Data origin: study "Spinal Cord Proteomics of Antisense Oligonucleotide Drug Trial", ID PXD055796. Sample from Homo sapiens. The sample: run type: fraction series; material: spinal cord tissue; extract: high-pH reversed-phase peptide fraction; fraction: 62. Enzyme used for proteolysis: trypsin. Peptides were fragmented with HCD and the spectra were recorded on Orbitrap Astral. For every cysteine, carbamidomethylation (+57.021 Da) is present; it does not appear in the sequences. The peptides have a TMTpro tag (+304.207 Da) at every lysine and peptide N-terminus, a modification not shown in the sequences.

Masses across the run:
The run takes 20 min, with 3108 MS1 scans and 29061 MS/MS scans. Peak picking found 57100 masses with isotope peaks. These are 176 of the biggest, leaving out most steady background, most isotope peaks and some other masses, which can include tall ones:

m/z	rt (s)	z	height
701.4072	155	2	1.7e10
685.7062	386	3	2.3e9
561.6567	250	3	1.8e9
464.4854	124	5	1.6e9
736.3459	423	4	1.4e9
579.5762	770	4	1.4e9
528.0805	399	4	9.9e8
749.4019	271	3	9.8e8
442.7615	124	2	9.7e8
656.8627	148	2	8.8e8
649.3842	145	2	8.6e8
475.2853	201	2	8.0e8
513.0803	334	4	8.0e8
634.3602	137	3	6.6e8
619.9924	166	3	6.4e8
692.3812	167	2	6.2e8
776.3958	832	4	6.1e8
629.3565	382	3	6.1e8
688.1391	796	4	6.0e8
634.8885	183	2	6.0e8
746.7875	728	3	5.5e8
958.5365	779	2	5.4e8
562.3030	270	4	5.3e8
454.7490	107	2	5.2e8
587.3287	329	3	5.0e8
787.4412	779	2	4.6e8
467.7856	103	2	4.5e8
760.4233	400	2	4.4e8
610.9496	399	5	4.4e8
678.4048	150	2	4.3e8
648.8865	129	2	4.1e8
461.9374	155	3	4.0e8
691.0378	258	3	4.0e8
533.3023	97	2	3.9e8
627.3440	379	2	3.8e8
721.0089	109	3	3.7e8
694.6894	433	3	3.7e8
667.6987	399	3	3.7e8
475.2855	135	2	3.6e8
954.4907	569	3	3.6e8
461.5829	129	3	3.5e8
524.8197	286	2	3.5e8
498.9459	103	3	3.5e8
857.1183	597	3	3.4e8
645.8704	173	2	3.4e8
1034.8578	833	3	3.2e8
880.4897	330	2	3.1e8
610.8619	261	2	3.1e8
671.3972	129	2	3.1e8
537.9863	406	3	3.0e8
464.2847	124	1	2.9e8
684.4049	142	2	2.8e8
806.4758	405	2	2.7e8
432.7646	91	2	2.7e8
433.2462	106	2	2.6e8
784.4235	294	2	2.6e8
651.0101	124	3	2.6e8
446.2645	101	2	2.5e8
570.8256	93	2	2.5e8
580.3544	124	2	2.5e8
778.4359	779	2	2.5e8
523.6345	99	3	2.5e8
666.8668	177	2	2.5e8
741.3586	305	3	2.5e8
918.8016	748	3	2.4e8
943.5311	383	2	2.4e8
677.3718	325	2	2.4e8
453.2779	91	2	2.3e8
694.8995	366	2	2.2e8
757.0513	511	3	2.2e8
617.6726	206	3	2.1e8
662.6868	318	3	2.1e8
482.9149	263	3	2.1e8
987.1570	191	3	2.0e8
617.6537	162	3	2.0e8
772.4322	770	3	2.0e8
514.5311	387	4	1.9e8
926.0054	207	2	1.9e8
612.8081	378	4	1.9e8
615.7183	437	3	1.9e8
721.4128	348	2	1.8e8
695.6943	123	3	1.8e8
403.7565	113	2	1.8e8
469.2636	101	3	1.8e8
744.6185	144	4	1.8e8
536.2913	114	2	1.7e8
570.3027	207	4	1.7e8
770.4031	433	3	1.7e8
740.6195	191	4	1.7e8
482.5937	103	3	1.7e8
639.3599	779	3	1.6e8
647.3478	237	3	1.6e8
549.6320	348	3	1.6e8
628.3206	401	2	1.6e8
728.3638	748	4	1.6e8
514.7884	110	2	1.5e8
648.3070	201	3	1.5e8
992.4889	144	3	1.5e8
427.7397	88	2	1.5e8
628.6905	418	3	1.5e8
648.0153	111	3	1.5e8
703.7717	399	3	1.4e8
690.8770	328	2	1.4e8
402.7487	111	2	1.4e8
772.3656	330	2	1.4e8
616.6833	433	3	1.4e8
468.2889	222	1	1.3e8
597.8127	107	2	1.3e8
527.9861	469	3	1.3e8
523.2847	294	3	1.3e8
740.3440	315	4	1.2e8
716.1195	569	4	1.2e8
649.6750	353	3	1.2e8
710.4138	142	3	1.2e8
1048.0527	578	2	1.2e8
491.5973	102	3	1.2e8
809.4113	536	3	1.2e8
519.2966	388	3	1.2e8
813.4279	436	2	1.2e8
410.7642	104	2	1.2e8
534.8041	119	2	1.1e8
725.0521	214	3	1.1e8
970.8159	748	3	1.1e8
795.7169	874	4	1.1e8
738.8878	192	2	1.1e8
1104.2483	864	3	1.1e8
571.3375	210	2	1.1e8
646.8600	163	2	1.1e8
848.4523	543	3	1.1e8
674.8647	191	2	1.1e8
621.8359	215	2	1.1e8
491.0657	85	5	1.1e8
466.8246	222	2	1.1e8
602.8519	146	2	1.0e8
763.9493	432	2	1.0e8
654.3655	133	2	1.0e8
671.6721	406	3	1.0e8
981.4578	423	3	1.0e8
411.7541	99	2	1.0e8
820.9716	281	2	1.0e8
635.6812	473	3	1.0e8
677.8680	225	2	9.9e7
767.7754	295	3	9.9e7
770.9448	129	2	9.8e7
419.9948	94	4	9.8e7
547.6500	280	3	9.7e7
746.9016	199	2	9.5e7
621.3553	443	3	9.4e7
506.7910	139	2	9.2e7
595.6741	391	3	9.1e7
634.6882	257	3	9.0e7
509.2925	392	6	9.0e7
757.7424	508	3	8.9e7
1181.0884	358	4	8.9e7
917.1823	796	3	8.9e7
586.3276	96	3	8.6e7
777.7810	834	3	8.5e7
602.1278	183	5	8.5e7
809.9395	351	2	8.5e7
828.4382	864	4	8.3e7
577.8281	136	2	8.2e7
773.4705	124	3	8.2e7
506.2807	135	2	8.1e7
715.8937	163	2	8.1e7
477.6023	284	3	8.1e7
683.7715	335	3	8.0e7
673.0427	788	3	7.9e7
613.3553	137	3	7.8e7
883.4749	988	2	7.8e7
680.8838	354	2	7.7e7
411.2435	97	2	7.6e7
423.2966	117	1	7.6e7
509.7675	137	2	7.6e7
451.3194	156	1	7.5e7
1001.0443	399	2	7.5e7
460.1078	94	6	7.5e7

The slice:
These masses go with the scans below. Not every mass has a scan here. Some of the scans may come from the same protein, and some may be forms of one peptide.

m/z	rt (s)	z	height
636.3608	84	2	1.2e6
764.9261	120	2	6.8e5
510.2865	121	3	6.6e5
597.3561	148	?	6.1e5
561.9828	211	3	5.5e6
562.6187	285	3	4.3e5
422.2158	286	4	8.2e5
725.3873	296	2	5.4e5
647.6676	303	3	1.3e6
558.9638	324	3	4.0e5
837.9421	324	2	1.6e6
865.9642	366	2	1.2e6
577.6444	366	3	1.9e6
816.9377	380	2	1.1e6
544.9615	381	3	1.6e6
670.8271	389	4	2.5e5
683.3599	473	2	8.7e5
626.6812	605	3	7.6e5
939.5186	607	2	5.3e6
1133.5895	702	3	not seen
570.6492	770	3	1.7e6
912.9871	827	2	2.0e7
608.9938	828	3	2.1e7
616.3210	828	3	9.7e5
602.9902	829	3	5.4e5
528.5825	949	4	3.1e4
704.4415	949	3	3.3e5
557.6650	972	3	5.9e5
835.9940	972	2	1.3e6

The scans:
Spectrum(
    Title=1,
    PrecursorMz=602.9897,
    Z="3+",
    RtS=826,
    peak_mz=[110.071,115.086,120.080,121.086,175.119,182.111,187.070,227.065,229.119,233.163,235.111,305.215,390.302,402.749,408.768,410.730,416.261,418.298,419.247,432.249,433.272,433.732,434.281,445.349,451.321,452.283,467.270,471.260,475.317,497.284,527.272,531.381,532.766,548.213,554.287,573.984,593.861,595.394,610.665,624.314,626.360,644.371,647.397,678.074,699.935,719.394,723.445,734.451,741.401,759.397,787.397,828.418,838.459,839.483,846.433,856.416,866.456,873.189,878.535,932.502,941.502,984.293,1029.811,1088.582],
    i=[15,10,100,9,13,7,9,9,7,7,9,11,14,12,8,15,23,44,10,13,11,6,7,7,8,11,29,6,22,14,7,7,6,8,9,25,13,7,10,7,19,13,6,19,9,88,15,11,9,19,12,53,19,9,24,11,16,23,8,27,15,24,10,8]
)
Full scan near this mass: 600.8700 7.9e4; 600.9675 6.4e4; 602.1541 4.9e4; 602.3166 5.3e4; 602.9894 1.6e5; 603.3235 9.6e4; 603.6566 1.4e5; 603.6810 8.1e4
Likeliest peptide: IGEDFIS[Dehydrated]DLDQLR (moderate, 80%); alternatively IGEDFISD[Dehydrated]LDQLR (very weak, 5%)
The peaks do not settle the modification site.
From: Glycogen phosphorylase, muscle form (PYGM, P11217)
Labelled peaks, taking the likeliest candidate:
mz,ion
120.080,imm. F
175.119,y1+
187.070,GE internal
229.119,DL internal
305.215,whole tag
390.302,a1+
416.261,y3+
418.298,b1+
471.260,y8++
475.317,b2+
626.360,y5-H2O+
644.371,y5+
719.394,b4+
759.397,y6+
828.418,y7+
838.459,a5+
866.456,b5+
941.502,y8+
1088.582,y9+

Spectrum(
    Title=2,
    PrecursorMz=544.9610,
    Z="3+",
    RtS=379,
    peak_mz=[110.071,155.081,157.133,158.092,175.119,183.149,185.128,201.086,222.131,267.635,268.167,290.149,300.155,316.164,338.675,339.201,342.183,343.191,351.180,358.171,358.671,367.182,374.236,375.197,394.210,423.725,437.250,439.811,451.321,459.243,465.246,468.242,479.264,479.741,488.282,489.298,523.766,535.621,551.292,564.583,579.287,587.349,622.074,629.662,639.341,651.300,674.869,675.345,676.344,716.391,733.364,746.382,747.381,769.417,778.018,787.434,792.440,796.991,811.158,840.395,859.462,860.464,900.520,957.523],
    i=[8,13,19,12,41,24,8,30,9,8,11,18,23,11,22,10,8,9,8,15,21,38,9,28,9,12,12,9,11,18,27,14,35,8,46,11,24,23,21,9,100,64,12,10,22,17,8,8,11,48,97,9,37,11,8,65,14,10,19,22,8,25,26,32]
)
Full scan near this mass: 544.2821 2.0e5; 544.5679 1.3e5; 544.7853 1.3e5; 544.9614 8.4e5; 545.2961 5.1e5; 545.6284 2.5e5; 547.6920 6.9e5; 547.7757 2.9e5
Likeliest peptide: CNPGLAEVIAER (very strong, 99%)
From: Glycogen phosphorylase, muscle form (PYGM, P11217)
Labelled peaks:
mz,ion
155.081,PG internal
157.133,LA-CO internal
158.092,y1-NH3+
175.119,y1+
185.128,LA internal
201.086,AE internal
268.167,PGL internal
300.155,AEV internal
339.201,PGLA internal
358.171,y3-NH3+
375.197,y3+
437.250,a1+
465.246,b1+
468.242,PGLAE internal
479.264,y9++
488.282,y4+
551.292,a2+
579.287,b2+
587.349,y5+
676.344,b3+
716.391,y6+
733.364,b4+
769.417,y7-H2O+
787.434,y7+
900.520,y8+
957.523,y9+

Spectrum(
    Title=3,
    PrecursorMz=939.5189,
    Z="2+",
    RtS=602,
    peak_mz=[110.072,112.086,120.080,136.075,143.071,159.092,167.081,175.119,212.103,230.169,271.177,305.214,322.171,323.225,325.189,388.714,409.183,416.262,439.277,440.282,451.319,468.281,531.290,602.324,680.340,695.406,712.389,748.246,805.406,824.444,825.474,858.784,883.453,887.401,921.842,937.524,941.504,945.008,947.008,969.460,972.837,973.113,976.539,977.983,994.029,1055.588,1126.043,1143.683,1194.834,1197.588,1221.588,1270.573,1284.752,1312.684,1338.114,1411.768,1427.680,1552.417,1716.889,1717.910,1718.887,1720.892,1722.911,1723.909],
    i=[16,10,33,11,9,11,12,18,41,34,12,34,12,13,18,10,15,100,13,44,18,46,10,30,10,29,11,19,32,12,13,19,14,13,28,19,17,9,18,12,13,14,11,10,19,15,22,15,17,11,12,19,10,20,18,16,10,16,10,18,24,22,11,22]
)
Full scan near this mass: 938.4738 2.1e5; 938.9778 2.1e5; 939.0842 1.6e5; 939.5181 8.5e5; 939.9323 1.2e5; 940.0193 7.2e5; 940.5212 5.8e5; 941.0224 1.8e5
Likeliest peptide: YVQELPLEADGALR (very strong, 99%)
From: von Willebrand factor A domain-containing protein 5A (VWA5A, O00534)
Labelled peaks:
mz,ion
112.086,imm. R-NH3
136.075,imm. Y
175.119,y1+
271.177,y2-NH3+
305.214,whole tag
416.262,y4+
440.282,a1+
468.281,b1+
531.290,y5+
602.324,y6+
695.406,b3+
824.444,b4+
937.524,b5+
941.504,y9+

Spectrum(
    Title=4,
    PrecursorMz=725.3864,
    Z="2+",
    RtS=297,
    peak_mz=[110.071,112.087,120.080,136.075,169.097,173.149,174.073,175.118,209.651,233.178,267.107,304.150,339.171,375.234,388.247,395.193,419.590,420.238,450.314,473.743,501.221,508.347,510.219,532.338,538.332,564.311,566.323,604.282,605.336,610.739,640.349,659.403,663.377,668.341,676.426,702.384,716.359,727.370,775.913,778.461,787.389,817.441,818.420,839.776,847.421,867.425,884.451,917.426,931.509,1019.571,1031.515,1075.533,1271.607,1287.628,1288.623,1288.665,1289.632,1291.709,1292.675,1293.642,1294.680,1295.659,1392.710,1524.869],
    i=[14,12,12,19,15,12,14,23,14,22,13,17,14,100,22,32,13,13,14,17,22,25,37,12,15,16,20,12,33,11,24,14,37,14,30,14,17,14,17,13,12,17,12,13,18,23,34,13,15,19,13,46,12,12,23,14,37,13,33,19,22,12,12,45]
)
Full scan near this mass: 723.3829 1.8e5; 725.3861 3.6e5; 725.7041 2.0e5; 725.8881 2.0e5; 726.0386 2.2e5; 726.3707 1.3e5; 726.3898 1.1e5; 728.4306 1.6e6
Likeliest peptide: NFPPAEDLSR (very strong, 99%)
From: Small G protein signaling modulator 1 (SGSM1, Q2NKQ1)
Labelled peaks:
mz,ion
112.087,imm. R-NH3
120.080,imm. F
175.118,y1+
375.234,y3+
395.193,PPAE internal
510.219,PPAED internal
538.332,a2+
566.323,b2+
663.377,b3+
787.389,y7+
867.425,y8-NH3+
884.451,y8+
1031.515,y9+
1075.533,b7+

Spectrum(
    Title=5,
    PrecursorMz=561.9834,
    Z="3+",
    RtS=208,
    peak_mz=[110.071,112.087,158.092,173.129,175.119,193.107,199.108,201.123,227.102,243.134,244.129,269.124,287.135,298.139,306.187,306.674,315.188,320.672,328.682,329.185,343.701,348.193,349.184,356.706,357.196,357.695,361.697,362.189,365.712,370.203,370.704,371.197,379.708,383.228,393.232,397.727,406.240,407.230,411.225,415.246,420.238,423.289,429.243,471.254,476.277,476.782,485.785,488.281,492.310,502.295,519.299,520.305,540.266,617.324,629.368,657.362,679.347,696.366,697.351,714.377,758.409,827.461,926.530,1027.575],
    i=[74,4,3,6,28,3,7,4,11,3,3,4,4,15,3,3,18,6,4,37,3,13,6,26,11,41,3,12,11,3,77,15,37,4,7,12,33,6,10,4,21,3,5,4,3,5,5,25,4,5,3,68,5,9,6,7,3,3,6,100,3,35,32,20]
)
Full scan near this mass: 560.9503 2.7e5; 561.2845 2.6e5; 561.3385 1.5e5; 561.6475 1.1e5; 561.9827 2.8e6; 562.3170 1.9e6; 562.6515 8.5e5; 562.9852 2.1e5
Likeliest peptide: TNHTVLPEALER (very strong, 99%)
From: Glycogen phosphorylase, muscle form (PYGM, P11217) (or a close relative)
Labelled peaks:
mz,ion
110.071,imm. H
112.087,imm. R-NH3
158.092,y1-NH3+
173.129,TV-CO internal
175.119,y1+
199.108,PE-CO internal
201.123,TV internal
227.102,PE internal
243.134,LE internal
287.135,y2-NH3+
298.139,PEA internal
320.672,b3-NH3++
329.185,b3++
357.695,y6++
370.704,b4-H2O++
371.197,b4-NH3++
379.708,b4++
411.225,LPEA internal
420.238,b5-H2O++
429.243,b5++
471.254,y4-NH3+
476.782,b6-H2O++
485.785,b6++
488.281,y4+
492.310,a2+
502.295,b2-H2O+
520.305,b2+
540.266,PEALE internal
617.324,y5+
629.368,a3+
657.362,b3+
696.366,y6-H2O+
697.351,y6-NH3+
714.377,y6+
758.409,b4+
827.461,y7+
926.530,y8+
1027.575,y9+

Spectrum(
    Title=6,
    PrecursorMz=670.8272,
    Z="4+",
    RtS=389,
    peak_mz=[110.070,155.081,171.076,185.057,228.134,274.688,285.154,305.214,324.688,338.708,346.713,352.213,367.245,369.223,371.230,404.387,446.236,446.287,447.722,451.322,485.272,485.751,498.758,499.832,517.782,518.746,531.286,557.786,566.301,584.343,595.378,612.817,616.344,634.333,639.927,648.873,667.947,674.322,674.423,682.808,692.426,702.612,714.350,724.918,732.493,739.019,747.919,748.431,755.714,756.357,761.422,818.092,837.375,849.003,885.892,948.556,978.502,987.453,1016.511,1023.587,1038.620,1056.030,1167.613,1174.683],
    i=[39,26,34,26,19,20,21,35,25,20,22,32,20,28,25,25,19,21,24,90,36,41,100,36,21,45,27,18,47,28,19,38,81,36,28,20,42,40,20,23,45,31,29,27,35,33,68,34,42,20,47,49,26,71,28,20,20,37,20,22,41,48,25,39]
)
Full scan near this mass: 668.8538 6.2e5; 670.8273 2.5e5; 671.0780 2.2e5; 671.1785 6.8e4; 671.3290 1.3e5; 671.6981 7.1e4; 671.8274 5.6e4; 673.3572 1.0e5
Likeliest peptide: YVHYEIDACMDSEAPGSK (strong, 90%)
From: N(6)-adenosine-methyltransferase catalytic subunit METTL3 (METTL3, Q86U44)
Labelled peaks:
mz,ion
110.070,imm. H
305.214,whole tag
346.713,y4++
451.322,y1+
498.758,b5++
595.378,y3+
612.817,b7++
674.423,y4-H2O+
692.426,y4+
885.892,b12-H2O++
978.502,b5-H2O+

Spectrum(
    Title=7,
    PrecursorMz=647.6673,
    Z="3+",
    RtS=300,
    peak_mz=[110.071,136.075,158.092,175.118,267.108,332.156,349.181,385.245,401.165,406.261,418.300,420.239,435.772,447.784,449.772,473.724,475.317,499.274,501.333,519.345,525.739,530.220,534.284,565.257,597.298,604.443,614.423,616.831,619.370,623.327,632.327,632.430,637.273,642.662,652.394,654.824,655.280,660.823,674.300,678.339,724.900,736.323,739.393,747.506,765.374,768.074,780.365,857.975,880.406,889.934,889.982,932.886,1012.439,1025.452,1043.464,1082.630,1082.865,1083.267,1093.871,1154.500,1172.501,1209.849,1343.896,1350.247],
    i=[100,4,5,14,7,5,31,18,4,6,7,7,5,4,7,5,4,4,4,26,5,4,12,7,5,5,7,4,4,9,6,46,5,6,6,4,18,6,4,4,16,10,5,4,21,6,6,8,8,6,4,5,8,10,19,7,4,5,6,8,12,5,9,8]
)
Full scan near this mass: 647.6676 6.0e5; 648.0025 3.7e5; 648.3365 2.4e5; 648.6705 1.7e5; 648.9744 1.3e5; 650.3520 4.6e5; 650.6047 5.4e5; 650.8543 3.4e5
Likeliest peptide: ITIHEYDSITDSSR (very strong, 99%)
From: Inositol 1,4,5-trisphosphate-gated calcium channel ITPR2 (ITPR2, Q14571)
Labelled peaks:
mz,ion
110.071,imm. H
136.075,imm. Y
158.092,y1-NH3+
175.118,y1+
267.108,HE internal
332.156,y3-NH3+
349.181,y3+
385.245,b4++
418.300,b1+
449.772,b5++
501.333,b2-H2O+
519.345,b2+
565.257,y5+
604.443,a3+
614.423,b3-H2O+
623.327,b8-H2O++
632.327,b8++
632.430,b3+
655.280,y11++
678.339,y6+
739.393,b10++
765.374,y7+
880.406,y8+
1025.452,y9-H2O+
1043.464,y9+
1154.500,y10-H2O+
1172.501,y10+

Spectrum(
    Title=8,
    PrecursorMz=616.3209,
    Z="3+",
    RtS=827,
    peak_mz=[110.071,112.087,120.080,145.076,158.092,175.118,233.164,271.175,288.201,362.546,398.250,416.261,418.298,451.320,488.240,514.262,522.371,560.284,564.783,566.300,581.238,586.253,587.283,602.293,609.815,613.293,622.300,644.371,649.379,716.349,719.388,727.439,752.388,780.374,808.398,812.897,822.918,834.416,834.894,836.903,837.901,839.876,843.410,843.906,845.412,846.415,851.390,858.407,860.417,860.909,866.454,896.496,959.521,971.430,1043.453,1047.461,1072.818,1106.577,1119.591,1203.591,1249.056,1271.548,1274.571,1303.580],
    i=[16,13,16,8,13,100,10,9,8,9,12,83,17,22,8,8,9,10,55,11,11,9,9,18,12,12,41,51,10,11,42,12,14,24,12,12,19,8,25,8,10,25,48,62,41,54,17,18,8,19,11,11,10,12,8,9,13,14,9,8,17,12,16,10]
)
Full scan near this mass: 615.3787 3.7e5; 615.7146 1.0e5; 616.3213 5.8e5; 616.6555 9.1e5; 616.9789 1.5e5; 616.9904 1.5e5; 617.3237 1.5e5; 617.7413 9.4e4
Likeliest peptide: IGEDFISDLDQLR plus a sodium ion in place of a proton (+21.982 Da), site not determined (strong, 90%)
From: Glycogen phosphorylase, muscle form (PYGM, P11217)
Labelled peaks:
mz,ion
112.087,imm. R-NH3
120.080,imm. F
158.092,y1-NH3+
175.118,y1+
271.175,y2-NH3+
288.201,y2+
398.250,y3-H2O+
416.261,y3+
418.298,b1+
514.262,y4-NH3+
613.293,y10-H2O++
622.300,y10++
644.371,y5+
846.415,y7+
959.521,y8+
1106.577,y9+
1203.591,b8+

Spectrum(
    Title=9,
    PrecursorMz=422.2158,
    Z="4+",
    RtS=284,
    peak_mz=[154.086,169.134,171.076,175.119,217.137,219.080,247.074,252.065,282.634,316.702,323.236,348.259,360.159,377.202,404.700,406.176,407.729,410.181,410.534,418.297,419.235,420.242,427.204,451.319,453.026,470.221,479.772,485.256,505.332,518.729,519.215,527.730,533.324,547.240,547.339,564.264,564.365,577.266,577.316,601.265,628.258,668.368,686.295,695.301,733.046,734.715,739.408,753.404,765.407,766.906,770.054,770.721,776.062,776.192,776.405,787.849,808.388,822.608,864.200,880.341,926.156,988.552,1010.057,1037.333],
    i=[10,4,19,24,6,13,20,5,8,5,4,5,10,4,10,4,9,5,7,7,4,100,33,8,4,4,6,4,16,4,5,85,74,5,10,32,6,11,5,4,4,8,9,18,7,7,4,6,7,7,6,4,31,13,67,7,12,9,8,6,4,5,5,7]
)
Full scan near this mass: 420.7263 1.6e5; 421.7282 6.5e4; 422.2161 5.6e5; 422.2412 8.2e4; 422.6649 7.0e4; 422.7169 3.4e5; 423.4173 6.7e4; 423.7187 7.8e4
Likeliest peptide: DIVN[Deamidated]MLMHHDR (very strong, 98%)
From: Glycogen phosphorylase, muscle form (PYGM, P11217) (or a close relative)
Labelled peaks:
mz,ion
175.119,y1+
219.080,N[Deamidated]M-CO internal
247.074,N[Deamidated]M internal
282.634,y4++
360.159,N[Deamidated]ML internal
404.700,y6++
410.181,y3-NH3+
420.242,b1+
427.204,y3+
470.221,y7++
505.332,a2+
518.729,y8-H2O++
519.215,y8-NH3++
527.730,y8++
533.324,b2+
547.240,y4-NH3+
564.264,y4+
577.266,y9++
695.301,y5+
808.388,y6+

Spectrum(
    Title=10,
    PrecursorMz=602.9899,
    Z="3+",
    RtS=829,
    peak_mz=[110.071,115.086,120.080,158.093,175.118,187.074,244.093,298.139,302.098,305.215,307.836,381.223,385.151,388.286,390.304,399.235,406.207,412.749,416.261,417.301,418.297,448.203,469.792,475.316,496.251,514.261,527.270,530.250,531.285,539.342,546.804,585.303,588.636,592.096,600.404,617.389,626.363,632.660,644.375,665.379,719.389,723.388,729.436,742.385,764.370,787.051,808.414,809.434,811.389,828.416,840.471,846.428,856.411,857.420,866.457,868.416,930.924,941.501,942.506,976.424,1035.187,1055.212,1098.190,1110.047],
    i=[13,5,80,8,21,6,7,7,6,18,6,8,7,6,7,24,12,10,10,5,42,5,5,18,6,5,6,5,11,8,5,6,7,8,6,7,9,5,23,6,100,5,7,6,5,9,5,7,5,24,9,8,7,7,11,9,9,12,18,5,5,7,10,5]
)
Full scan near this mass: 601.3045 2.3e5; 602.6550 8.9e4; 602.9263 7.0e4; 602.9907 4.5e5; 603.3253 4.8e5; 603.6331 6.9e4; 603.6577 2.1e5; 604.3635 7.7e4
Against scan 8, the neutral mass is about 39.99 Da lighter. Recurring here: scan 8's b1+, y1+, y3+ and y5+.
Likeliest peptide: IGEDFIS[Dehydrated]DLDQLR (weak, 50%); alternatively IGEDFISD[Dehydrated]LDQLR (very weak, 35%)
The peaks do not settle the modification site.
From: Glycogen phosphorylase, muscle form (PYGM, P11217)
Labelled peaks, taking the likeliest candidate:
mz,ion
120.080,imm. F
158.093,y1-NH3+
175.118,y1+
244.093,DQ internal
298.139,IS[Dehydrated]D internal
302.098,GED internal
305.215,whole tag
390.304,a1+
399.235,y3-NH3+
416.261,y3+
418.297,b1+
475.316,b2+
514.261,y4-NH3+
531.285,y4+
626.363,y5-H2O+
644.375,y5+
719.389,b4+
811.389,y7-NH3+
828.416,y7+
866.457,b5+
941.501,y8+

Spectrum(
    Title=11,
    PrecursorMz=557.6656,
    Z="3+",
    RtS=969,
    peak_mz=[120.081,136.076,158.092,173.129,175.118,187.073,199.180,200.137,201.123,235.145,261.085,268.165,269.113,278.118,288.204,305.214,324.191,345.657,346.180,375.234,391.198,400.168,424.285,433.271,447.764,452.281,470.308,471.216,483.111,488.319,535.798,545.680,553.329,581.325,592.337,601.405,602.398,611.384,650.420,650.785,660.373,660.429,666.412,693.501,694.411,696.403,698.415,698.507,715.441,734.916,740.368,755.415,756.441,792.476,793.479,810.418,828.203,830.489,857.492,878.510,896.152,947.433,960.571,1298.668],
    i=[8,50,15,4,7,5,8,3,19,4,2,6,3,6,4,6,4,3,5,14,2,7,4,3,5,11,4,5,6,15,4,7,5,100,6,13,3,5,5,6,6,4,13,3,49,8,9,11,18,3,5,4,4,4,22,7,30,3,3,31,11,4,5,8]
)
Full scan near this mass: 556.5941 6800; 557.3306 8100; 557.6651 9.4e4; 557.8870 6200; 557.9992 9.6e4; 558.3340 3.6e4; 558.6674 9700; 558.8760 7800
Likeliest peptide: FEIVYNLLSLR (very strong, 99%)
From: NADH dehydrogenase [ubiquinone] iron-sulfur protein 3, mitochondrial (NDUFS3, O75489)
Labelled peaks:
mz,ion
120.081,imm. F
136.076,imm. Y
158.092,y1-NH3+
173.129,LS-CO internal
175.118,y1+
201.123,LS internal
288.204,y2+
305.214,whole tag
375.234,y3+
391.198,YNL internal
424.285,a1+
452.281,b1+
470.308,y4-H2O+
488.319,y4+
553.329,a2+
581.325,b2+
601.405,y5+
666.412,a3+
694.411,b3+
698.415,y6-NH3+
715.441,y6+
793.479,b4+
878.510,y7+

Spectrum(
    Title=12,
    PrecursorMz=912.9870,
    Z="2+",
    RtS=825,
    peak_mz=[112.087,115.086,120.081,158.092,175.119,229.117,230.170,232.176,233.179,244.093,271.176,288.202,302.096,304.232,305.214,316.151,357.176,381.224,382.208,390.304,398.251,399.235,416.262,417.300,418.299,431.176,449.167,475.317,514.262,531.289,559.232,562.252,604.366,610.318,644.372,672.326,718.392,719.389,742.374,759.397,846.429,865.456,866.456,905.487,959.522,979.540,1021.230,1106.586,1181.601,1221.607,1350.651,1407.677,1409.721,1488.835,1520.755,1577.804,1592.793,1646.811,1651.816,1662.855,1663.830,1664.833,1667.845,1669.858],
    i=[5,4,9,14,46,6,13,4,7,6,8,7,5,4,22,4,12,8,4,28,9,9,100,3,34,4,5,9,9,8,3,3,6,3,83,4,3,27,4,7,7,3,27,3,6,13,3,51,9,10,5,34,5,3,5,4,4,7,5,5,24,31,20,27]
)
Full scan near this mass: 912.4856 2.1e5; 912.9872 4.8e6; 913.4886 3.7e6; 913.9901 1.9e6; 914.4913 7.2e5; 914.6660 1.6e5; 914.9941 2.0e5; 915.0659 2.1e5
Against scan 8, this peptide measures about 21.98 Da lighter. Recurring here: scan 8's b1+, y1+, y2+, y3+, y5+, y7+, y8+ and y9+. Moved by the same mass: that scan's b8+ to 1181.601.
Likeliest peptide: IGEDFISDLDQLR (very strong, 99%)
From: Glycogen phosphorylase, muscle form (PYGM, P11217)
Labelled peaks:
mz,ion
112.087,imm. R-NH3
120.081,imm. F
158.092,y1-NH3+
175.119,y1+
229.117,DL internal
244.093,DQ internal
271.176,y2-NH3+
288.202,y2+
302.096,GED internal
305.214,whole tag
316.151,ISD internal
357.176,LDQ internal
390.304,a1+
398.251,y3-H2O+
399.235,y3-NH3+
416.262,y3+
418.299,b1+
431.176,SDLD internal
449.167,GEDF internal
475.317,b2+
514.262,y4-NH3+
531.289,y4+
604.366,b3+
644.372,y5+
719.389,b4+
742.374,y6-NH3+
759.397,y6+
846.429,y7+
866.456,b5+
959.522,y8+
979.540,b6+
1106.586,y9+
1181.601,b8+
1221.607,y10+
1350.651,y11+
1407.677,y12+
1409.721,b10+
1520.755,b11-NH3+

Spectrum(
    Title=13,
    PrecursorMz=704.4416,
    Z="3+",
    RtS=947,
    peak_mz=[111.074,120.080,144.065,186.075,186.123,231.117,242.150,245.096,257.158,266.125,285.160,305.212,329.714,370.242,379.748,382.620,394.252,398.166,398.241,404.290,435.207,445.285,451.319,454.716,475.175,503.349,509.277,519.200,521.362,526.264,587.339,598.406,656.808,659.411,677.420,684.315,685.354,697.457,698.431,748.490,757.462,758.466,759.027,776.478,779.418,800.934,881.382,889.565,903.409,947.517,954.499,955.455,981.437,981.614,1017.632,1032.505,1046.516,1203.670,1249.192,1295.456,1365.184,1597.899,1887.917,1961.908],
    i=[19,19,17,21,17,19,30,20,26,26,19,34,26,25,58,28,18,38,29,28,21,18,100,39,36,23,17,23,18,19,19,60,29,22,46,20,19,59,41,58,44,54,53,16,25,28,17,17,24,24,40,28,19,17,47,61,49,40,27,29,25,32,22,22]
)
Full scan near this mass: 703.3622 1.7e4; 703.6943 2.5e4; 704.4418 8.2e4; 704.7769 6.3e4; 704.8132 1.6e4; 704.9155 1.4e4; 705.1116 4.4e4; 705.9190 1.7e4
Likeliest peptide: VVSSVLQLGNIVFK (very strong, 99%)
From: Myosin-11 (MYH11, P35749)
Labelled peaks:
mz,ion
120.080,imm. F
305.212,whole tag
398.241,LGNI internal
404.290,b1+
451.319,y1+
503.349,b2+
659.411,b4-H2O+
677.420,b4+
697.457,y3+
698.431,p-H2O+++
748.490,a5+
758.466,b5-H2O+
776.478,b5+
889.565,b6+
981.614,y6+
1017.632,b7+

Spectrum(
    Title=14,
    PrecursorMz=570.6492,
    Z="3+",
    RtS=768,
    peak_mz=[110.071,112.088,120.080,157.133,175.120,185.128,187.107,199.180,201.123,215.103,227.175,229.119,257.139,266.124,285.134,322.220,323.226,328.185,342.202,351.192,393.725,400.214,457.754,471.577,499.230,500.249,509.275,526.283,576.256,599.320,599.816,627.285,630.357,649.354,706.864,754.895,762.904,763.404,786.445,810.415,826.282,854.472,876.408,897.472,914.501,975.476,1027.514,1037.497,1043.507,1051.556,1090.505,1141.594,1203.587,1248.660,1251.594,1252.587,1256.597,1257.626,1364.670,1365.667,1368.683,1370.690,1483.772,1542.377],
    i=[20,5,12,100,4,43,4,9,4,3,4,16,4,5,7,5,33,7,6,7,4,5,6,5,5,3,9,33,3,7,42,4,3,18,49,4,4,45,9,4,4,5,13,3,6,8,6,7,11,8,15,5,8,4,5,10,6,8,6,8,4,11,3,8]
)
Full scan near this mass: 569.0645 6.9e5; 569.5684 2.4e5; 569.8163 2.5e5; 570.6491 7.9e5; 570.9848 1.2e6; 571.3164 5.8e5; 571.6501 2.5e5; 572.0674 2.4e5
Likeliest peptide: unknown

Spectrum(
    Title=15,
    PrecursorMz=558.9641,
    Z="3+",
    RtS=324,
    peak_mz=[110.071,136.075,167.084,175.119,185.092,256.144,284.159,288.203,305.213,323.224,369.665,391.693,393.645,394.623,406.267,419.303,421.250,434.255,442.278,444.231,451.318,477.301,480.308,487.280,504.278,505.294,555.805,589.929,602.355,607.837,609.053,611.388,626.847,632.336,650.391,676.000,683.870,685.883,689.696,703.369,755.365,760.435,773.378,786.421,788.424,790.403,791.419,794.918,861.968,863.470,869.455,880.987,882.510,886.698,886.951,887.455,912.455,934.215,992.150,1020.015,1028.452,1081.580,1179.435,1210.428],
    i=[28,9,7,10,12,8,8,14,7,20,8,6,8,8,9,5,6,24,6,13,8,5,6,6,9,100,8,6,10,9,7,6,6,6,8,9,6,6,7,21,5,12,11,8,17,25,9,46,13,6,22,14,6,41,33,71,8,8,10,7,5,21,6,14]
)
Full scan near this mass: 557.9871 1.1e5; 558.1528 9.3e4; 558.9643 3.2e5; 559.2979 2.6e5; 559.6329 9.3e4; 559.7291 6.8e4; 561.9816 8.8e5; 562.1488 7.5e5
Likeliest peptide: EAPWPSAQSEIR (very strong, 99%)
From: GTPase-activating protein and VPS9 domain-containing protein 1 (GAPVD1, Q14C86)
Labelled peaks:
mz,ion
175.119,y1+
185.092,PS internal
288.203,y2+
305.213,whole tag
434.255,b1+
444.231,y8++
477.301,a2+
487.280,b2-H2O+
504.278,y4+
505.294,b2+
632.336,y5+
703.369,y6+
773.378,y7-NH3+
788.424,b4+
790.403,y7+
869.455,y8-H2O+
887.455,y8+

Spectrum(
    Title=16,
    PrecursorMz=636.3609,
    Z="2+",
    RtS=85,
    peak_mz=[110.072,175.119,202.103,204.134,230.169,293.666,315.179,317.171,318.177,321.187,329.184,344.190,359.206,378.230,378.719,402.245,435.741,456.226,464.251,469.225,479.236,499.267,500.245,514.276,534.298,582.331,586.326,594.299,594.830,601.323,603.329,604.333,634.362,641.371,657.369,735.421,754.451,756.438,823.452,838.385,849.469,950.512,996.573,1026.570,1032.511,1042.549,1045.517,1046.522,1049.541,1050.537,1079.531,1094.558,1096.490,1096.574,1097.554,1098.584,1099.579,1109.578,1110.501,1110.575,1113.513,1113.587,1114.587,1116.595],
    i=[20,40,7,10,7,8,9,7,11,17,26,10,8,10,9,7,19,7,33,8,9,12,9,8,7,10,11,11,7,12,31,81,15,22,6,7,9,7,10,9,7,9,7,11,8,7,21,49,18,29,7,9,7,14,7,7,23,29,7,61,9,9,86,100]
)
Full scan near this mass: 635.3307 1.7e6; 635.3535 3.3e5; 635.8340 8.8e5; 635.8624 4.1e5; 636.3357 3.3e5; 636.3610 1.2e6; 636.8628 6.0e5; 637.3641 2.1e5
Likeliest peptide: GSHAVNGVAR (very strong, 99%)
From: Glycogen phosphorylase, muscle form (PYGM, P11217) (or a close relative)
Labelled peaks:
mz,ion
110.072,imm. H
175.119,y1+
378.719,b5++
402.245,y4+
435.741,b6++
464.251,b7++
499.267,y5-NH3+
586.326,b3+
657.369,b4+
756.438,b5+
823.452,y8+
1026.570,b8+

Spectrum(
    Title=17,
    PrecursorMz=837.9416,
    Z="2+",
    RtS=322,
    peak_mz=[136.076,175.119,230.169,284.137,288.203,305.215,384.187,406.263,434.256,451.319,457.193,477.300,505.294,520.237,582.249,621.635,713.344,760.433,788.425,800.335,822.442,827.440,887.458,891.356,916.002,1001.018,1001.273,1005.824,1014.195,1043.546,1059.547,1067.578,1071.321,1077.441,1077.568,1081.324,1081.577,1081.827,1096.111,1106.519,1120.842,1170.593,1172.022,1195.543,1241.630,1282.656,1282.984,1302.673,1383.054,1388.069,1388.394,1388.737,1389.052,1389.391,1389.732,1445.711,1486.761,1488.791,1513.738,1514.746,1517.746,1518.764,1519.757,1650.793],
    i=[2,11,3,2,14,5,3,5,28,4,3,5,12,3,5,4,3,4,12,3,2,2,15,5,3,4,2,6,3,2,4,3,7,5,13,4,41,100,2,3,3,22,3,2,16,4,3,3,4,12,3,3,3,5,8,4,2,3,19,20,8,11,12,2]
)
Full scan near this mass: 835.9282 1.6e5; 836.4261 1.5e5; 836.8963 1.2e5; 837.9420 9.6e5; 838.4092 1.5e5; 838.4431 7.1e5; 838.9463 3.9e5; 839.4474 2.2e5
The same neutral mass as scan 15, in a different charge state and at about the same time. Recurring here: that scan's b1+, b2+, b4+, y1+, y2+ and y8+.
Likeliest peptide: EAPWPSAQSEIR (very strong, 99%)
From: GTPase-activating protein and VPS9 domain-containing protein 1 (GAPVD1, Q14C86)
Labelled peaks:
mz,ion
175.119,y1+
288.203,y2+
305.215,whole tag
384.187,PSAQ internal
406.263,a1+
434.256,b1+
477.300,a2+
505.294,b2+
760.433,a4+
788.425,b4+
887.458,y8+
1043.546,b7+
1170.593,y10+
1241.630,y11+

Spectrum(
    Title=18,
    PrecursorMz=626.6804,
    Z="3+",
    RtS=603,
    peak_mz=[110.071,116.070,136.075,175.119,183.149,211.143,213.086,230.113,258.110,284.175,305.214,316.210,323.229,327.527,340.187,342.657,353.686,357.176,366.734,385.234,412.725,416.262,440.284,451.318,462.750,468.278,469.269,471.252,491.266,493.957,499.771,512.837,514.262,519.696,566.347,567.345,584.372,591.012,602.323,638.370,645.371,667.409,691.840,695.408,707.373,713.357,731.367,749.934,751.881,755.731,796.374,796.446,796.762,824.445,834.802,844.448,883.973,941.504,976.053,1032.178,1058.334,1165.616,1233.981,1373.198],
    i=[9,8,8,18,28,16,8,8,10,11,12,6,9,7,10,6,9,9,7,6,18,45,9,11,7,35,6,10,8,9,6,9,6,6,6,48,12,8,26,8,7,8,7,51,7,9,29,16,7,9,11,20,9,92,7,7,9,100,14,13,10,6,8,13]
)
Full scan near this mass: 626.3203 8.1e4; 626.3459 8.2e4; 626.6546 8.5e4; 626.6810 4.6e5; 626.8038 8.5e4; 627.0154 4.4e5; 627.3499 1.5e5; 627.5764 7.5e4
Same neutral mass as scan 3, in a different charge state and at about the same time. Shared peaks include that scan's b1+, b3+, b4+, y1+, y4+, y6+ and y9+.
Likeliest peptide: YVQELPLEADGALR (very strong, 99%)
From: von Willebrand factor A domain-containing protein 5A (VWA5A, O00534)
Labelled peaks:
mz,ion
136.075,imm. Y
175.119,y1+
183.149,LP-CO internal
211.143,LP internal
230.113,QE-CO internal
258.110,QE internal
305.214,whole tag
340.187,ELP internal
357.176,y7-H2O++
416.262,y4+
440.284,a1+
468.278,b1+
471.252,y9++
514.262,y5-NH3+
567.345,b2+
602.323,y6+
667.409,a3+
695.408,b3+
713.357,y7-H2O+
731.367,y7+
824.445,b4+
844.448,y8+
941.504,y9+
1165.616,y11-H2O+

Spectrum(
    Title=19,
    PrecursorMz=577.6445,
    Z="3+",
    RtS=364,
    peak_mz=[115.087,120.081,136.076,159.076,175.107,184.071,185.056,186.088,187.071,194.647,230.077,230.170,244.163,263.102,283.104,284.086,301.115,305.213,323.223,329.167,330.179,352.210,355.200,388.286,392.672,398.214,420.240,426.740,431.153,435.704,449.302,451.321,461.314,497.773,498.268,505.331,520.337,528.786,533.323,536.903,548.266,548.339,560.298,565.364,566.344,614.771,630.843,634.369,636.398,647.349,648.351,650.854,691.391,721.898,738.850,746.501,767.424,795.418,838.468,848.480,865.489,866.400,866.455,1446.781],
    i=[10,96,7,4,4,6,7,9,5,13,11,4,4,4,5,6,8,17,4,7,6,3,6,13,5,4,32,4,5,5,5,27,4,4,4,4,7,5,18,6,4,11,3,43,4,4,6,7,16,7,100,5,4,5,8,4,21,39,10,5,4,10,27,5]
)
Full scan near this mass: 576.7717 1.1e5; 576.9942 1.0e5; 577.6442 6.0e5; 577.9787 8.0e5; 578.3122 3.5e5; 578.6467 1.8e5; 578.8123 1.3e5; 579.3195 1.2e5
Likeliest peptide: DLDFANDANK (very strong, 99%)
From: Inositol 1,4,5-trisphosphate-gated calcium channel ITPR2 (ITPR2, Q14571)
Labelled peaks:
mz,ion
120.081,imm. F
159.076,DA-CO internal
186.088,AN internal
187.071,DA internal
230.077,ND internal
263.102,DF internal
301.115,AND internal
305.213,whole tag
420.240,b1+
451.321,y1+
505.331,a2+
533.323,b2+
548.339,y2-NH3+
565.364,y2+
636.398,y3+
648.351,b3+
767.424,a4+
795.418,b4+
866.455,b5+

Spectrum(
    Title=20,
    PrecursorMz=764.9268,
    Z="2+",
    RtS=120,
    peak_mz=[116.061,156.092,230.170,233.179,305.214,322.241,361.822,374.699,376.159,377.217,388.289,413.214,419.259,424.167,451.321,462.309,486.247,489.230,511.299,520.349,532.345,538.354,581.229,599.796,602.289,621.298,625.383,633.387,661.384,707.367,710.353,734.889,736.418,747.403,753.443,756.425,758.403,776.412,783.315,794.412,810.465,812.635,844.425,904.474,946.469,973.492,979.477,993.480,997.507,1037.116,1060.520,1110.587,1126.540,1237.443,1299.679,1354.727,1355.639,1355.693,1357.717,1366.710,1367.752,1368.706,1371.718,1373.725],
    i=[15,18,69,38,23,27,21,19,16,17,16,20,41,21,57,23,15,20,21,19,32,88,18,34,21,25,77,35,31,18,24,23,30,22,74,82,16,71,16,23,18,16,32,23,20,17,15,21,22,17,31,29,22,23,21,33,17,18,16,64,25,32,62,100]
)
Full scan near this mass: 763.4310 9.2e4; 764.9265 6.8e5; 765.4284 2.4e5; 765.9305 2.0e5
Likeliest peptide: NLEDQSSK (very strong, 99%)
From: Raftlin (RFTN1, Q14699)
Labelled peaks:
mz,ion
305.214,whole tag
419.259,b1+
451.321,y1+
520.349,y2-H2O+
532.345,b2+
538.354,y2+
625.383,y3+
633.387,a3+
661.384,b3+
736.418,y4-NH3+
753.443,y4+
756.425,p-NH3++
758.403,b4-H2O+
776.412,b4+
904.474,b5+
973.492,b6-H2O+
997.507,y6+
1060.520,b7-H2O+
1110.587,y7+

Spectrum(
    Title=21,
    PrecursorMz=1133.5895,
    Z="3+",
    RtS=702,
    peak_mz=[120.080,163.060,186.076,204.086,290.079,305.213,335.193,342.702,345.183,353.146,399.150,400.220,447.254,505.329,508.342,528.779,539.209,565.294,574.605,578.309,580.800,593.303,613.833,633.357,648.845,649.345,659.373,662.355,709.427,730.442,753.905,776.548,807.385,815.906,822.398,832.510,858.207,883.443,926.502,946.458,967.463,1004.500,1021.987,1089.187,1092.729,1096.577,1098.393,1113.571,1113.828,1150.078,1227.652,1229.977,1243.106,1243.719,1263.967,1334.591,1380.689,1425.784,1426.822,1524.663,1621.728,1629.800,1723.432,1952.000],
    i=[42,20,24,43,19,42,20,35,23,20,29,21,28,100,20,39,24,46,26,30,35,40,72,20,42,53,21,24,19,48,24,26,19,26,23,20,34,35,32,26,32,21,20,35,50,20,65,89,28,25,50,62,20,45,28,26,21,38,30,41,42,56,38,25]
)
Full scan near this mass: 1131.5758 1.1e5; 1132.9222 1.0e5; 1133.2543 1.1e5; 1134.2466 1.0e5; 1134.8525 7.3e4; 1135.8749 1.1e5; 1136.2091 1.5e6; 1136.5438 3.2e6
Likeliest peptide: SIPQPDGEVVVTLEPCEGAETYVNGK at M+2 (weak, 60%)
From: Kinesin-like protein KIF1C (KIF1C, O43896), if the peptide is right
Labelled peaks:
mz,ion
305.213,whole tag
505.329,b2+
508.342,y2+
730.442,b4+
1227.652,b9+
1425.784,b11+

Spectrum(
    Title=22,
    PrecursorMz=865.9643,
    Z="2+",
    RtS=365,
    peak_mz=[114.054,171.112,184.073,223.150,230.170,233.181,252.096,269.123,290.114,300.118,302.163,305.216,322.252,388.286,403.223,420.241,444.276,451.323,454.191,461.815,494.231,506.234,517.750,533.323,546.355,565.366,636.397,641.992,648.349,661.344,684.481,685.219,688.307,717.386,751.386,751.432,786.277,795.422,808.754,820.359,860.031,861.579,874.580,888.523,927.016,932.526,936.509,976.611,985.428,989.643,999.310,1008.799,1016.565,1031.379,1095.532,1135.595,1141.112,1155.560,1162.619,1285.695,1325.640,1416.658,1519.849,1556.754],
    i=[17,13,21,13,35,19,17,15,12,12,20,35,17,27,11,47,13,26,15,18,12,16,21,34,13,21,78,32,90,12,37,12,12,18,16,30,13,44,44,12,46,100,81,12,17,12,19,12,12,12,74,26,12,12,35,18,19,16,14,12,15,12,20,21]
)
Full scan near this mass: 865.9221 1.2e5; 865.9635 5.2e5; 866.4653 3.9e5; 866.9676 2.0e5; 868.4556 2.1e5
The same neutral mass as scan 19, at another charge and at about the same time. Recurring here: scan 19's b1+, b2+, b3+, b4+, y1+, y2+ and y3+.
Likeliest peptide: DLDFANDANK (very strong, 99%)
From: Inositol 1,4,5-trisphosphate-gated calcium channel ITPR2 (ITPR2, Q14571)
Labelled peaks:
mz,ion
305.216,whole tag
420.241,b1+
451.323,y1+
533.323,b2+
565.366,y2+
636.397,y3+
648.349,b3+
751.432,y4+
795.422,b4+
936.509,y6+
1095.532,b7+

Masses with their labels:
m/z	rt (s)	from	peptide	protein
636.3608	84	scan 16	GSHAVNGVAR	PYGM (or a close relative)
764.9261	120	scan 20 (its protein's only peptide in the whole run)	NLEDQSSK	RFTN1 (rests on one peptide)
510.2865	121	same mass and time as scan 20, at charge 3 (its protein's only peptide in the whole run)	NLEDQSSK	RFTN1 (rests on one peptide)
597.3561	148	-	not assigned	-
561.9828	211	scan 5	TNHTVLPEALER	PYGM (or a close relative)
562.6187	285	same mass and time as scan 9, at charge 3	DIVN[Deamidated]MLMHHDR	PYGM (or a close relative)
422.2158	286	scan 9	DIVN[Deamidated]MLMHHDR	PYGM (or a close relative)
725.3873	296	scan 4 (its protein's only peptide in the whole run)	NFPPAEDLSR	SGSM1 (rests on one peptide)
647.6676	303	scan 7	ITIHEYDSITDSSR	ITPR2
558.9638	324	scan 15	EAPWPSAQSEIR	GAPVD1
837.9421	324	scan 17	EAPWPSAQSEIR	GAPVD1
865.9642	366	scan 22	DLDFANDANK	ITPR2
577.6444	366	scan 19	DLDFANDANK	ITPR2
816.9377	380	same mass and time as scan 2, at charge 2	CNPGLAEVIAER	PYGM
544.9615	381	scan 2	CNPGLAEVIAER	PYGM
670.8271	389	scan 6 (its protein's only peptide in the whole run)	YVHYEIDACMDSEAPGSK	METTL3 (rests on one peptide)
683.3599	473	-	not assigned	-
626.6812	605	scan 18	YVQELPLEADGALR	VWA5A
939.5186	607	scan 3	YVQELPLEADGALR	VWA5A
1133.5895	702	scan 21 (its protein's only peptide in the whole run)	SIPQPDGEVVVTLEPCEGAETYVNGK at M+2 (uncertain)	KIF1C, if the peptide is right (rests on one peptide)
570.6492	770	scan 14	not assigned	-
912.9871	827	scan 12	IGEDFISDLDQLR	PYGM
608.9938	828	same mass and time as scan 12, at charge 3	IGEDFISDLDQLR	PYGM
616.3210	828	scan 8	IGEDFISDLDQLR and a sodium ion in place of a proton (+21.982 Da), position not fixed by the fragments	PYGM
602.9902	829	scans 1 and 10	IGEDFIS[Dehydrated]DLDQLR (site uncertain)	PYGM
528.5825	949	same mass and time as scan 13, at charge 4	VVSSVLQLGNIVFK	MYH11
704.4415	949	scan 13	VVSSVLQLGNIVFK	MYH11
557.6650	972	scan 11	FEIVYNLLSLR	NDUFS3
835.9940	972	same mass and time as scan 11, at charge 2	FEIVYNLLSLR	NDUFS3

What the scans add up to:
- Scans 1, 2, 5, 8, 9, 10, 12 and 16: 5 peptides of Glycogen phosphorylase, muscle form (PYGM, P11217). These scans cover residues 376-387, 449-458, 496-520 and 761-771 of its 842 residues. 3 of the peptides could also come from a close relative.
- Scans 7, 19 and 22: 2 peptides of Inositol 1,4,5-trisphosphate-gated calcium channel ITPR2 (ITPR2, Q14571). These scans cover residues 441-450 and 811-824 of its 2701 residues.